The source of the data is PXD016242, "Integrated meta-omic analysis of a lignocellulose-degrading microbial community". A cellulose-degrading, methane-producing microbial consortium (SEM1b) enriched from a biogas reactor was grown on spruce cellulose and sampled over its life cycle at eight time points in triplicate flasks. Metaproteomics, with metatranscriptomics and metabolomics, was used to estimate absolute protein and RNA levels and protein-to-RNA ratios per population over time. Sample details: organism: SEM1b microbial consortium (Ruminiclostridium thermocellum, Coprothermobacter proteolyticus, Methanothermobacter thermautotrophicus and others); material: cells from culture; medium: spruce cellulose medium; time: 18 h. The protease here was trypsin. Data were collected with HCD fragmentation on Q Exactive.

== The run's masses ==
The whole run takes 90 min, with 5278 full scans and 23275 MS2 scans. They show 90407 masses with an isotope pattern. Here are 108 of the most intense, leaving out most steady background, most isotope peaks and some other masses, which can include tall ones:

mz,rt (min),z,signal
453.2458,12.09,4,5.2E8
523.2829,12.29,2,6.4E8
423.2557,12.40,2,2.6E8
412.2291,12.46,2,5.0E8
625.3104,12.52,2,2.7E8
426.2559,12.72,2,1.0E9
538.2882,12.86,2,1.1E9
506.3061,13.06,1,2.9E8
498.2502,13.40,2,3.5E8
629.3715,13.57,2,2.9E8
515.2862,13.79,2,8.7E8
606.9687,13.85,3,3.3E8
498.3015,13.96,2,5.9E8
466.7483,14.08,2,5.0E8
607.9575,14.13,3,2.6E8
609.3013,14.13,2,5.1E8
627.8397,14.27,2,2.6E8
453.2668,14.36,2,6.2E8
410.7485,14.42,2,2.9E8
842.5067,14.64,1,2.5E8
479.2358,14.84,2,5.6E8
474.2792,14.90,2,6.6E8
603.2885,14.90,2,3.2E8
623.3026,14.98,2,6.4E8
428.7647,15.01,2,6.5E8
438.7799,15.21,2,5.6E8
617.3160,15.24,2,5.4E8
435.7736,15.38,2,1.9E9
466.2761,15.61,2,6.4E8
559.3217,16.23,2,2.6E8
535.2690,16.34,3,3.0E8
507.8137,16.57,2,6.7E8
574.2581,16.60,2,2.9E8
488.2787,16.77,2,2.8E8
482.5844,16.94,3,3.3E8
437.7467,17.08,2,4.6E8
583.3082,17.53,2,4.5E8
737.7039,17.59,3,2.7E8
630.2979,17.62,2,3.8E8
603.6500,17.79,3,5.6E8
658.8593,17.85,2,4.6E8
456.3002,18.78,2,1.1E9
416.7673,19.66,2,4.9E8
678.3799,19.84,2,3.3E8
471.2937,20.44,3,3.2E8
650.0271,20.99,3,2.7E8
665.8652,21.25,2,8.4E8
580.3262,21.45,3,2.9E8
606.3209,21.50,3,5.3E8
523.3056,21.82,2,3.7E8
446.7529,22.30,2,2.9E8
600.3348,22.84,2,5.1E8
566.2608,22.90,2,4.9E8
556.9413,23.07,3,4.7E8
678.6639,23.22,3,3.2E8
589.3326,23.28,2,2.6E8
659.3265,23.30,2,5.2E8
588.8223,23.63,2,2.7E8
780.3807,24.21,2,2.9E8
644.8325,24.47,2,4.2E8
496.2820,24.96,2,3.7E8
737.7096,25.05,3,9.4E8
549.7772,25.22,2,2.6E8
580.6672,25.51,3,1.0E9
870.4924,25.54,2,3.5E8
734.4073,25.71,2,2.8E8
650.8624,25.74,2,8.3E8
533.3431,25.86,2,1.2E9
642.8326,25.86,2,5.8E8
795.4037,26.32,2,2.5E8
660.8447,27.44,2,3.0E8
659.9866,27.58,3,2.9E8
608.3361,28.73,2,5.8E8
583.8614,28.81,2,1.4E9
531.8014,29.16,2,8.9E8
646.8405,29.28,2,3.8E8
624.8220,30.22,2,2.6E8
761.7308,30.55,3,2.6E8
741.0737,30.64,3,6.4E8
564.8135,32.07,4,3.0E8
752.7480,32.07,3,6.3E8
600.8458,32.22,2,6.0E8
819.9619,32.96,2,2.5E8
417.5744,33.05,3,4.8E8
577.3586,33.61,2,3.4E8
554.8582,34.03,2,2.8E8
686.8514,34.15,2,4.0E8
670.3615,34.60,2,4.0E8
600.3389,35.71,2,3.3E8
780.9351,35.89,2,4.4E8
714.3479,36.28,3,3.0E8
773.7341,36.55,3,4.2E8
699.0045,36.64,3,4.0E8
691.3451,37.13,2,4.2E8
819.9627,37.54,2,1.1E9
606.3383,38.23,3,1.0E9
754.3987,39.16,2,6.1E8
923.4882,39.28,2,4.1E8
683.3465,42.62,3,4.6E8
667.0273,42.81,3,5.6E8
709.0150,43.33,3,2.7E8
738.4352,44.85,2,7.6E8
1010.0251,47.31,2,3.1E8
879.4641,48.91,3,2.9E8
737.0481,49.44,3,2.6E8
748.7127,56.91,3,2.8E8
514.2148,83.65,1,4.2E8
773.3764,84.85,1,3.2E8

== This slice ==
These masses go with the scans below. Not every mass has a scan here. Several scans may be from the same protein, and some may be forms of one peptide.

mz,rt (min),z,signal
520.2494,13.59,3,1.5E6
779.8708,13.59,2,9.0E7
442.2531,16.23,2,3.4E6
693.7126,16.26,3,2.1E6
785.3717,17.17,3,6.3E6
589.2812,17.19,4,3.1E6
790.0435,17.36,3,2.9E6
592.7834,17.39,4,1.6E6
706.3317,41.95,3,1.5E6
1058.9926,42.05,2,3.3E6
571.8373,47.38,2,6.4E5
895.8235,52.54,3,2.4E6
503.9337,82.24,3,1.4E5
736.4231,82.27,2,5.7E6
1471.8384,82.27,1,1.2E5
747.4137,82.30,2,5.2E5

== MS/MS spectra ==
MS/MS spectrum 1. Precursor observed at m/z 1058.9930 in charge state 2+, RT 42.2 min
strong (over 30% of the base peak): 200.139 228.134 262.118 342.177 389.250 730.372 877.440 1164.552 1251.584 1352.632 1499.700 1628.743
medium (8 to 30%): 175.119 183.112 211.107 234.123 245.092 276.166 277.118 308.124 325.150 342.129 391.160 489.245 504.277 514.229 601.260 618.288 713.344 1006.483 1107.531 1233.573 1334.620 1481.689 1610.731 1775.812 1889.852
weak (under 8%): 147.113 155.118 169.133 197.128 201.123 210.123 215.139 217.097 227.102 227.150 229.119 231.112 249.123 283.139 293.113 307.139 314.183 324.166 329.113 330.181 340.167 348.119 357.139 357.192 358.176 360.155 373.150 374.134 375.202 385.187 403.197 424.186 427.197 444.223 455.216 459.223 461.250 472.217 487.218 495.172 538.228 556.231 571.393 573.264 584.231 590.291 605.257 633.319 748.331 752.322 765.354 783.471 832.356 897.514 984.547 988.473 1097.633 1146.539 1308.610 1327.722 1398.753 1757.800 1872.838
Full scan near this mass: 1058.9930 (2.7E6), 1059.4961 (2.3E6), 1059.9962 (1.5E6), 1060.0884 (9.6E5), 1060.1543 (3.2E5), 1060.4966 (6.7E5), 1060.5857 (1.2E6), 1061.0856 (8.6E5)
First choice: NLNFEFTSGTEFPEDLTR
Chance of being right: 0.99
Competing matches: n/a
Protein: Small GTP-binding protein (Cthe_0042, A3DBF4, Acetivibrio thermocellus)
Ion assignments: [(175.12, "y1"), (276.17, "y2"), (389.25, "y3"), (504.28, "y4"), (633.32, "y5"), (730.37, "y6"), (877.44, "y7"), (1006.48, "y8"), (1107.53, "y9"), (1164.55, "y10"), (1251.58, "y11"), (1352.63, "y12"), (1499.70, "y13"), (1628.74, "y14"), (1775.81, "y15"), (1889.85, "y16"), (228.13, "b2"), (342.18, "b3"), (489.25, "b4"), (618.29, "b5"), (765.35, "b6"), (713.34, "y6-17"), (988.47, "y8-18"), (1146.54, "y10-18"), (1233.57, "y11-18"), (1334.62, "y12-18"), (1481.69, "y13-18"), (1610.73, "y14-18"), (1757.80, "y15-18"), (1872.84, "y16-17"), (210.12, "b2-18"), (211.11, "b2-17"), (324.17, "b3-18"), (325.15, "b3-17"), (472.22, "b4-17"), (601.26, "b5-17"), (748.33, "b6-17"), (200.14, "a2"), (314.18, "a3"), (461.25, "a4"), (590.29, "a5"), (197.13, "int(LT-18)"), (201.12, "int(DL-28)"), (215.14, "int(LT)"), (227.10, "int(PE)"), (229.12, "int(DL)"), (231.11, "int(FT-18)"), (234.12, "int(NF-28)"), (249.12, "int(FT)"), (262.12, "int(NF)"), (277.12, "int(FE)"), (342.13, "int(PED)"), (373.15, "int(NFE-18)"), (375.20, "int(LNF)"), (391.16, "int(NFE)"), (424.19, "int(FEF)"), (455.22, "int(PEDL)"), (538.23, "int(NFEF)")]

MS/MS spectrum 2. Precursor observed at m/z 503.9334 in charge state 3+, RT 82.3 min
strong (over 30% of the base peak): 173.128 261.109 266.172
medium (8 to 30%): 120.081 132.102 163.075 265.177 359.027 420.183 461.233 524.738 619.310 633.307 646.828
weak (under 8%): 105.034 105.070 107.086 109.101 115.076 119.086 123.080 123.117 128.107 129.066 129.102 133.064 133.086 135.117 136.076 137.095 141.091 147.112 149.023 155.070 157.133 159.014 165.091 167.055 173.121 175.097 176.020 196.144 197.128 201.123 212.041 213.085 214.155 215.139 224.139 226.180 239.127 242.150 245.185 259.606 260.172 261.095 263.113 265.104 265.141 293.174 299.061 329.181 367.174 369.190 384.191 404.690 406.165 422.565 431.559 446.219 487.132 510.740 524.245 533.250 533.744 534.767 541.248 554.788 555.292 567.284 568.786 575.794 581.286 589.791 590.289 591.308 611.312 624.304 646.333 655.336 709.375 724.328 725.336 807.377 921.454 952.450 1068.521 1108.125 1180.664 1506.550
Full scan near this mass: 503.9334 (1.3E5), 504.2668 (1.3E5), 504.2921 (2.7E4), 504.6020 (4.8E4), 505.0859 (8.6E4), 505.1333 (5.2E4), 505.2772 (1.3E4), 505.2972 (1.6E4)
First choice: SLQIFPDILAEIL with a calcium ion in place of two protons (+37.947 Da) (unlocalised)
Chance of being right: 0.75
Competing matches: none of these (0.25)
Protein: Small GTP-binding protein (Cthe_0042, A3DBF4, Acetivibrio thermocellus), if the peptide is right
Ion assignments: [(132.10, "y1"), (245.19, "y2"), (921.45, "y8"), (1068.52, "y9"), (201.12, "b2"), (329.18, "b3"), (952.45, "b8"), (173.13, "a2"), (120.08, "immonium F")]

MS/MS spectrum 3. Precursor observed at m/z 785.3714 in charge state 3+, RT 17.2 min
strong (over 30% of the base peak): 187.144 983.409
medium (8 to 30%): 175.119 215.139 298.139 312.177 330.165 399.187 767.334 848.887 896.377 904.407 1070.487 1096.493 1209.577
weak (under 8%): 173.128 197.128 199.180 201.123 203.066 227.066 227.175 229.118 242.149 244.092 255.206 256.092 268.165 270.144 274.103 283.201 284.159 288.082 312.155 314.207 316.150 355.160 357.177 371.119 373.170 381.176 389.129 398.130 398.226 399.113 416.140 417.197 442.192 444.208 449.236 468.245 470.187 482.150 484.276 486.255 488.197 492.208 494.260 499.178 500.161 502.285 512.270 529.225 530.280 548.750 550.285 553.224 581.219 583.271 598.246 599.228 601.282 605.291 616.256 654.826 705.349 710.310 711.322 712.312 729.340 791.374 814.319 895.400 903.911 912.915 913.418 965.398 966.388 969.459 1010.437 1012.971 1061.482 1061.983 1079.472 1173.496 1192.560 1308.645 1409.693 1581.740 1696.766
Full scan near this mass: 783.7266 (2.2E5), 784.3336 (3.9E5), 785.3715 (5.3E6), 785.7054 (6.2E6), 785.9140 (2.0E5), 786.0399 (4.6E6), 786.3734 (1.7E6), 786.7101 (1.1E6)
First choice: TLDSLQDGDTVLISEGC(cam)THHR
Chance of being right: 0.99
Competing matches: n/a
Protein: Small GTP-binding protein (Cthe_0042, A3DBF4, Acetivibrio thermocellus)
Ion assignments: [(175.12, "y1"), (312.18, "y2"), (449.24, "y3"), (550.29, "y4"), (710.31, "y5"), (767.33, "y6"), (896.38, "y7"), (983.41, "y8"), (492.21, "y8^2"), (1096.49, "y9"), (548.75, "y9^2"), (1209.58, "y10"), (605.29, "y10^2"), (1308.65, "y11"), (654.83, "y11^2"), (1409.69, "y12"), (705.35, "y12^2"), (1581.74, "y14"), (791.37, "y14^2"), (1696.77, "y15"), (848.89, "y15^2"), (912.92, "y16^2"), (969.46, "y17^2"), (1012.97, "y18^2"), (1070.49, "y19^2"), (215.14, "b2"), (330.17, "b3"), (417.20, "b4"), (530.28, "b5"), (965.40, "y8-18"), (966.39, "y8-17"), (1079.47, "y9-17"), (1192.56, "y10-17"), (903.91, "y16-18^2"), (904.41, "y16-17^2"), (1061.48, "y19-18^2"), (1061.98, "y19-17^2"), (197.13, "b2-18"), (312.16, "b3-18"), (399.19, "b4-18"), (512.27, "b5-18"), (187.14, "a2"), (502.29, "a5"), (173.13, "int(SL-28)"), (199.18, "int(LI-28)"), (201.12, "int(SL)"), (203.07, "int(DS)"), (227.18, "int(LI)"), (229.12, "int(LD)"), (242.15, "int(LQ)"), (244.09, "int(QD)"), (256.09, "int(GDT-18)"), (274.10, "int(GDT)"), (288.08, "int(DGD)"), (298.14, "int(LDS-18)"), (314.21, "int(TVL)"), (316.15, "int(LDS)"), (357.18, "int(LQD)"), (373.17, "int(GDTV)"), (389.13, "int(DGDT)"), (416.14, "int(QDGD)"), (444.21, "int(DSLQ)"), (913.42, "y16^2 isotope")]

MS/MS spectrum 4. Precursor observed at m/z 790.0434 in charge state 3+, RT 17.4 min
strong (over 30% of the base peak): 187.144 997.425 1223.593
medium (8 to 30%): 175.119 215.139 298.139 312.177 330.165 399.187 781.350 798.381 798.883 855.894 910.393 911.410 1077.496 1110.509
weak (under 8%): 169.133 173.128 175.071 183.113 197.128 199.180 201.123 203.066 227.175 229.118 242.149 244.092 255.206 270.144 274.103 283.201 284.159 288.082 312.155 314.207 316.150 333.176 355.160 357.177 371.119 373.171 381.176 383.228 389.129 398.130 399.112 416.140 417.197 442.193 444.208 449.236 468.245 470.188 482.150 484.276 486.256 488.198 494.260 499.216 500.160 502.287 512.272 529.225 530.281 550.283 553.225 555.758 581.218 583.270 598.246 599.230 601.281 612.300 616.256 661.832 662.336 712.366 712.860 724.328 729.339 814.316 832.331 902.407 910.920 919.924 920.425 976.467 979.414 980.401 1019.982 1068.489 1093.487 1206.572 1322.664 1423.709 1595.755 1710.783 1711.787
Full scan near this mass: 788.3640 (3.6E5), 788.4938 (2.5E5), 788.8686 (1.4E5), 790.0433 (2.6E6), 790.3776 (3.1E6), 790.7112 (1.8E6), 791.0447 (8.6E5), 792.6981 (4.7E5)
Against scan 3, the neutral mass is about 14.02 Da heavier. Shared peaks include scan 3's b2, b3, b4, b5, y1, y2, y3 and y4. Shifted by that mass, divided by the ion's charge: scan 3's y5 to 724.33, y6 to 781.35, y7 to 910.39, y8 to 997.43, y8^2 to 499.22.
First choice: TLDSLQDGDTVLISEGC(pam)THHR
Chance of being right: 0.90
Competing matches: n/a
Protein: Small GTP-binding protein (Cthe_0042, A3DBF4, Acetivibrio thermocellus)
Ion assignments: [(175.12, "y1"), (312.18, "y2"), (449.24, "y3"), (550.28, "y4"), (724.33, "y5"), (781.35, "y6"), (910.39, "y7"), (997.43, "y8"), (499.22, "y8^2"), (1110.51, "y9"), (555.76, "y9^2"), (1223.59, "y10"), (612.30, "y10^2"), (1322.66, "y11"), (661.83, "y11^2"), (1423.71, "y12"), (1595.76, "y14"), (798.38, "y14^2"), (1710.78, "y15"), (855.89, "y15^2"), (919.92, "y16^2"), (976.47, "y17^2"), (1019.98, "y18^2"), (1077.50, "y19^2"), (215.14, "b2"), (330.17, "b3"), (417.20, "b4"), (530.28, "b5"), (979.41, "y8-18"), (980.40, "y8-17"), (1093.49, "y9-17"), (1206.57, "y10-17"), (910.92, "y16-18^2"), (911.41, "y16-17^2"), (1068.49, "y19-18^2"), (197.13, "b2-18"), (312.16, "b3-18"), (399.19, "b4-18"), (512.27, "b5-18"), (187.14, "a2"), (502.29, "a5"), (173.13, "int(SL-28)"), (175.07, "int(DS-28)"), (183.11, "int(SL-18)"), (199.18, "int(LI-28)"), (201.12, "int(SL)"), (203.07, "int(DS)"), (227.18, "int(LI)"), (229.12, "int(LD)"), (242.15, "int(LQ)"), (244.09, "int(QD)"), (274.10, "int(GDT)"), (288.08, "int(DGD)"), (298.14, "int(LDS-18)"), (314.21, "int(TVL)"), (316.15, "int(LDS)"), (357.18, "int(LQD)"), (373.17, "int(GDTV)"), (389.13, "int(DGDT)"), (416.14, "int(QDGD)"), (444.21, "int(DSLQ)"), (662.34, "y11^2 isotope"), (798.88, "y14^2 isotope"), (920.43, "y16^2 isotope"), (1711.79, "y15 isotope")]

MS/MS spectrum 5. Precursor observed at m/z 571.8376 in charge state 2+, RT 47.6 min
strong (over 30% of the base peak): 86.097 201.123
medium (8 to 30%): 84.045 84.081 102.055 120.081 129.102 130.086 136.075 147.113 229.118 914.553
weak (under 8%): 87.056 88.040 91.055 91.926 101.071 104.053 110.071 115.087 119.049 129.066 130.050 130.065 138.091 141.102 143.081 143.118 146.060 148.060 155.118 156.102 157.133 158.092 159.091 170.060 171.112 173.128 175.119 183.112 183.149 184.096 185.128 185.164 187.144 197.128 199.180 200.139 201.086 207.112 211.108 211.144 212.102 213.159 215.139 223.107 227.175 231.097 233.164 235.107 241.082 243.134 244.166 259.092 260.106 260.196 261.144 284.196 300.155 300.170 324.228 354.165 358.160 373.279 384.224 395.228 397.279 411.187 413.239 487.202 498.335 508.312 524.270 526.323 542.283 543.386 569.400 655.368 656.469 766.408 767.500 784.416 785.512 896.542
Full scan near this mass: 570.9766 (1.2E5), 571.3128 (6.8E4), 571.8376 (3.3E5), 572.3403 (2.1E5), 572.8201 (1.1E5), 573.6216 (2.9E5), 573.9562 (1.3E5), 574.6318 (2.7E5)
First choice: DLEELGLLLK
Chance of being right: 0.99
Competing matches: n/a
Protein: Valine--tRNA ligase (valS, A3DC83, Acetivibrio thermocellus)
Ion assignments: [(147.11, "y1"), (260.20, "y2"), (373.28, "y3"), (543.39, "y5"), (656.47, "y6"), (785.51, "y7"), (914.55, "y8"), (229.12, "b2"), (358.16, "b3"), (487.20, "b4"), (129.10, "y1-18"), (130.09, "y1-17"), (767.50, "y7-18"), (896.54, "y8-18"), (211.11, "b2-18"), (88.04, "a1"), (201.12, "a2"), (143.12, "int(LG-28)"), (171.11, "int(LG)"), (199.18, "int(LL-28)"), (215.14, "int(LE-28)"), (227.18, "int(LL)"), (231.10, "int(EE-28)"), (241.08, "int(EE-18)"), (243.13, "int(LE)"), (259.09, "int(EE)"), (284.20, "int(LGL)"), (300.16, "int(ELG)"), (397.28, "int(LGLL)"), (413.24, "int(ELGL)"), (84.05, "immonium E-18"), (84.08, "immonium K-17"), (86.10, "immonium L/I"), (102.06, "immonium E")]

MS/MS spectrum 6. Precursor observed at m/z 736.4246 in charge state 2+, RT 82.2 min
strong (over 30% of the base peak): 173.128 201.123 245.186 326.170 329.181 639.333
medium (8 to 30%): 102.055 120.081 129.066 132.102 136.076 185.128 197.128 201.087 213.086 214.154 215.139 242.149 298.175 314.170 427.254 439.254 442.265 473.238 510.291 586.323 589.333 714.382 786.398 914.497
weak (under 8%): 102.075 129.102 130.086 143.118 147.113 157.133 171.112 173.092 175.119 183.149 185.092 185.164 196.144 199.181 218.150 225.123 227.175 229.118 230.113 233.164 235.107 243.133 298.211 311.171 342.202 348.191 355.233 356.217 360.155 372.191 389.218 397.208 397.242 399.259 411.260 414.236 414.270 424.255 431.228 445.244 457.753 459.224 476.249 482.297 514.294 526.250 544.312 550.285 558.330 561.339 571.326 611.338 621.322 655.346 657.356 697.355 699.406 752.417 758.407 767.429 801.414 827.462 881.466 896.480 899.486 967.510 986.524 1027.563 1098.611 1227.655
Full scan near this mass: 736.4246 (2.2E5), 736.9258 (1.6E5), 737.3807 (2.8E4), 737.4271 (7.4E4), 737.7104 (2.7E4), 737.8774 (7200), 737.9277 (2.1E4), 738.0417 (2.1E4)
First choice: SLQIFPDILAEIL
Chance of being right: 0.99
Competing matches: n/a
Protein: Small GTP-binding protein (Cthe_0042, A3DBF4, Acetivibrio thermocellus)
Ion assignments: [(132.10, "y1"), (245.19, "y2"), (201.12, "b2"), (329.18, "b3"), (442.27, "b4"), (589.33, "b5"), (801.41, "b7"), (914.50, "b8"), (1098.61, "b10"), (1227.66, "b11"), (227.18, "y2-18"), (356.22, "y3-18"), (427.25, "y4-18"), (311.17, "b3-18"), (424.26, "b4-18"), (571.33, "b5-18"), (896.48, "b8-18"), (173.13, "a2"), (414.27, "a4"), (561.34, "a5"), (157.13, "int(LA-28)"), (173.09, "int(AE-28)"), (185.09, "int(PD-28)"), (185.13, "int(LA)"), (201.09, "int(AE)"), (213.09, "int(PD)"), (214.15, "int(LQ-28)"), (215.14, "int(EI-28)"), (225.12, "int(EI-18)"), (229.12, "int(DI)"), (242.15, "int(LQ)"), (243.13, "int(EI)"), (298.21, "int(ILA)"), (314.17, "int(LAE)"), (326.17, "int(PDI)"), (342.20, "int(DIL)"), (355.23, "int(LQI)"), (360.16, "int(FPD)"), (389.22, "int(QIF)"), (439.25, "int(PDIL)"), (473.24, "int(IFPD)"), (510.29, "int(PDILA)"), (639.33, "int(PDILAE)"), (102.06, "immonium E"), (120.08, "immonium F")]

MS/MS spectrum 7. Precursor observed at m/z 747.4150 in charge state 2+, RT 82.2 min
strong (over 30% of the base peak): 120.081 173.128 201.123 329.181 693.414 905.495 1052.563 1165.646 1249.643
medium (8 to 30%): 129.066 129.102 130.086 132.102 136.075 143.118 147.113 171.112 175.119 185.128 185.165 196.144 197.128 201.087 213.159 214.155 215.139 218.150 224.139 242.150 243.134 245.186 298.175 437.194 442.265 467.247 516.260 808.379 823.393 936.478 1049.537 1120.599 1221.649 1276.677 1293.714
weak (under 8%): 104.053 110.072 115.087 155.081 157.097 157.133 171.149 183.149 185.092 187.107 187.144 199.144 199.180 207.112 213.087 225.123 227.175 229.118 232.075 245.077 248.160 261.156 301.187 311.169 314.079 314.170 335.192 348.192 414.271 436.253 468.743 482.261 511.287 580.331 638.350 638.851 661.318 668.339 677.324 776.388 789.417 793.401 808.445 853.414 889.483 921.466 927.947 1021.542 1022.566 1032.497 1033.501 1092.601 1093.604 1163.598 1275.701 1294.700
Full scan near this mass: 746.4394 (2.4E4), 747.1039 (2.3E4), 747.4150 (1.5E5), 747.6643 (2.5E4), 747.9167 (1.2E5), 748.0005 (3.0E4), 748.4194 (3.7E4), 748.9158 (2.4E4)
Against scan 6, the neutral mass is about 21.98 Da heavier. Shared peaks include scan 6's b2, b3, b4, y1 and y2. Moved by the same mass: scan 6's b11 to 1249.64.
First choice: SLQIFPDILAEIL with a sodium ion in place of a proton (+21.982 Da); the site is not settled
Chance of being right: 0.90
Competing matches: n/a
Protein: Small GTP-binding protein (Cthe_0042, A3DBF4, Acetivibrio thermocellus)
Ion assignments: [(132.10, "y1"), (245.19, "y2"), (467.25, "y4"), (580.33, "y5"), (693.41, "y6"), (808.45, "y7"), (905.50, "y8"), (1052.56, "y9"), (1165.65, "y10"), (1293.71, "y11"), (201.12, "b2"), (329.18, "b3"), (442.27, "b4"), (1249.64, "b11"), (227.18, "y2-18"), (1275.70, "y11-18"), (1276.68, "y11-17"), (311.17, "b3-18"), (173.13, "a2"), (301.19, "a3"), (414.27, "a4"), (1221.65, "a11"), (157.13, "int(LA-28)"), (185.09, "int(PD-28)"), (185.13, "int(LA)"), (213.09, "int(PD)"), (214.16, "int(LQ-28)"), (229.12, "int(DI)"), (242.15, "int(LQ)"), (661.32, "int(PDILAE(na))"), (120.08, "immonium F")]

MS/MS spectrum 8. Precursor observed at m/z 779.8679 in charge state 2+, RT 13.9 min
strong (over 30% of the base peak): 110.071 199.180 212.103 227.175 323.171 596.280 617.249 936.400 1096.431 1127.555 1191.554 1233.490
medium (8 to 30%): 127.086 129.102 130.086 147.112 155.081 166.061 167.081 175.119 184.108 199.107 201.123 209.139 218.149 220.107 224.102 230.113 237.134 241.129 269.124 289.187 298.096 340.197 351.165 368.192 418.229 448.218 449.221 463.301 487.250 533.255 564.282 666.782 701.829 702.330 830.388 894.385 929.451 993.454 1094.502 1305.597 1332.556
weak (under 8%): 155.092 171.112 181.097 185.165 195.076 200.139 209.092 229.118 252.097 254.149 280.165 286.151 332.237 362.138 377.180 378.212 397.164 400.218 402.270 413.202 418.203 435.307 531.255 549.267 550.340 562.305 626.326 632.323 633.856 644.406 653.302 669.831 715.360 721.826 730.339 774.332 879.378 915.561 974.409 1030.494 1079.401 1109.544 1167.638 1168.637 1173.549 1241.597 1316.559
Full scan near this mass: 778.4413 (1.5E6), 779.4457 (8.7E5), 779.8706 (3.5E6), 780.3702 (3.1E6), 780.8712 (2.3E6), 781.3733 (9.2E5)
First choice: LIVHC(cam)GGC(cam)MLNER
Chance of being right: 0.99
Competing matches: n/a
Protein: Small GTP-binding protein (Cthe_0042, A3DBF4, Acetivibrio thermocellus)
Ion assignments: [(175.12, "y1"), (418.20, "y3"), (879.38, "y7"), (936.40, "y8"), (1096.43, "y9"), (1233.49, "y10"), (617.25, "y10^2"), (1332.56, "y11"), (666.78, "y11^2"), (227.18, "b2"), (463.30, "b4"), (286.15, "y2-18"), (1079.40, "y9-17"), (199.18, "a2"), (435.31, "a4"), (397.16, "int(VHC(cam))"), (110.07, "immonium H")]

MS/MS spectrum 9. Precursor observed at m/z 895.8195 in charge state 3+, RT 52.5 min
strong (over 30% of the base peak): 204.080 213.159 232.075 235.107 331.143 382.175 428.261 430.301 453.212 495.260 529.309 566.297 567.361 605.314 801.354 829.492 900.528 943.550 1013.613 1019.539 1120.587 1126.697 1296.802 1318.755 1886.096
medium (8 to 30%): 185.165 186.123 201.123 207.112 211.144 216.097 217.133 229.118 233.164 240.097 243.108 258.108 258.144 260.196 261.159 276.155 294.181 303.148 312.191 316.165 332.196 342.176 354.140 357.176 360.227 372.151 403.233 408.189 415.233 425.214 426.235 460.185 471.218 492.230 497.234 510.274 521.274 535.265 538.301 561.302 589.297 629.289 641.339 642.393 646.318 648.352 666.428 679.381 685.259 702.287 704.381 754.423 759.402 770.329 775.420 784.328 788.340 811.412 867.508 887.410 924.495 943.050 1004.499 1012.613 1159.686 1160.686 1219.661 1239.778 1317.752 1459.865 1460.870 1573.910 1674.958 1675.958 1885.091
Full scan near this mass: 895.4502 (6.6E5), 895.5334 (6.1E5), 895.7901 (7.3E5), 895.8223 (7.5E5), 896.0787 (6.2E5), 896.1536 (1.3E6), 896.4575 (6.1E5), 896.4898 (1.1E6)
First choice: C(cam)AVEQNVPITNYGILIAYVHGILK
Chance of being right: 0.99
Competing matches: n/a
Protein: Small GTP-binding protein (Cthe_0042, A3DBF4, Acetivibrio thermocellus)
Ion assignments: [(260.20, "y2"), (430.30, "y4"), (567.36, "y5"), (666.43, "y6"), (829.49, "y7"), (900.53, "y8"), (1013.61, "y9"), (1126.70, "y10"), (1239.78, "y11"), (1296.80, "y12"), (1459.87, "y13"), (1573.91, "y14"), (1674.96, "y15"), (1885.09, "y17"), (943.05, "y17^2"), (232.08, "b2"), (331.14, "b3"), (460.19, "b4"), (702.29, "b6"), (801.35, "b7"), (685.26, "b6-17"), (784.33, "b7-17"), (204.08, "a2"), (303.15, "a3"), (294.18, "int(PIT-18)"), (312.19, "int(PIT)"), (342.18, "int(QNV)"), (354.14, "int(EQN-18)"), (357.18, "int(VEQ)"), (372.15, "int(EQN)"), (426.24, "int(PITN)"), (471.22, "int(VEQN)"), (589.30, "int(PITNY)"), (646.32, "int(PITNYG)"), (943.55, "y17^2 isotope"), (1460.87, "y13 isotope"), (1675.96, "y15 isotope"), (1886.10, "y17 isotope")]
Probably mixed in: AYFIAIPTSAGTGSEVTPFAVITDEK (3+), giving b2 235.11, y2 276.16, b3 382.18, y4 492.23, b4 495.26, b5 566.30, y5 605.31, b6 679.38, y6 704.38, y7 775.42, y9 1019.54, y10 1120.59, y11 1219.66

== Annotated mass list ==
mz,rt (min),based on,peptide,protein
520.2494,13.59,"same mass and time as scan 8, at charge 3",LIVHC(cam)GGC(cam)MLNER,Small GTP-binding protein (A3DBF4)
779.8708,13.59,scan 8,LIVHC(cam)GGC(cam)MLNER,Small GTP-binding protein (A3DBF4)
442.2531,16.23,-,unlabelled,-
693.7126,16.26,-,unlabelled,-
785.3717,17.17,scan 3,TLDSLQDGDTVLISEGC(cam)THHR,Small GTP-binding protein (A3DBF4)
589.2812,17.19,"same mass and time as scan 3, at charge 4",TLDSLQDGDTVLISEGC(cam)THHR,Small GTP-binding protein (A3DBF4)
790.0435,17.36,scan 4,TLDSLQDGDTVLISEGC(pam)THHR,Small GTP-binding protein (A3DBF4)
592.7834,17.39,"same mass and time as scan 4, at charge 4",TLDSLQDGDTVLISEGC(pam)THHR,Small GTP-binding protein (A3DBF4)
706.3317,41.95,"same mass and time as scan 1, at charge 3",NLNFEFTSGTEFPEDLTR,Small GTP-binding protein (A3DBF4)
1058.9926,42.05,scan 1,NLNFEFTSGTEFPEDLTR,Small GTP-binding protein (A3DBF4)
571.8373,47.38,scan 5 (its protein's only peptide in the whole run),DLEELGLLLK,valS (rests on one peptide)
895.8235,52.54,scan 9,C(cam)AVEQNVPITNYGILIAYVHGILK,Small GTP-binding protein (A3DBF4)
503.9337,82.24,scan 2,SLQIFPDILAEIL + a calcium ion in place of two protons (+37.947 Da) (site open) (uncertain),"Small GTP-binding protein (A3DBF4), if the peptide is right"
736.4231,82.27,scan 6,SLQIFPDILAEIL,Small GTP-binding protein (A3DBF4)
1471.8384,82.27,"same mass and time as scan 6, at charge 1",SLQIFPDILAEIL,Small GTP-binding protein (A3DBF4)
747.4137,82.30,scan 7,"SLQIFPDILAEIL and a sodium ion in place of a proton (+21.982 Da), position not fixed by the fragments",Small GTP-binding protein (A3DBF4)

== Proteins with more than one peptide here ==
- Scans 1, 3, 4, 6, 7, 8 and 9: 5 peptides of Small GTP-binding protein (Cthe_0042, A3DBF4, Acetivibrio thermocellus). These scans cover residues 282-302, 323-340, 343-355, 363-386 and 388-400 of its 400 residues. Scan 2 may belong here too.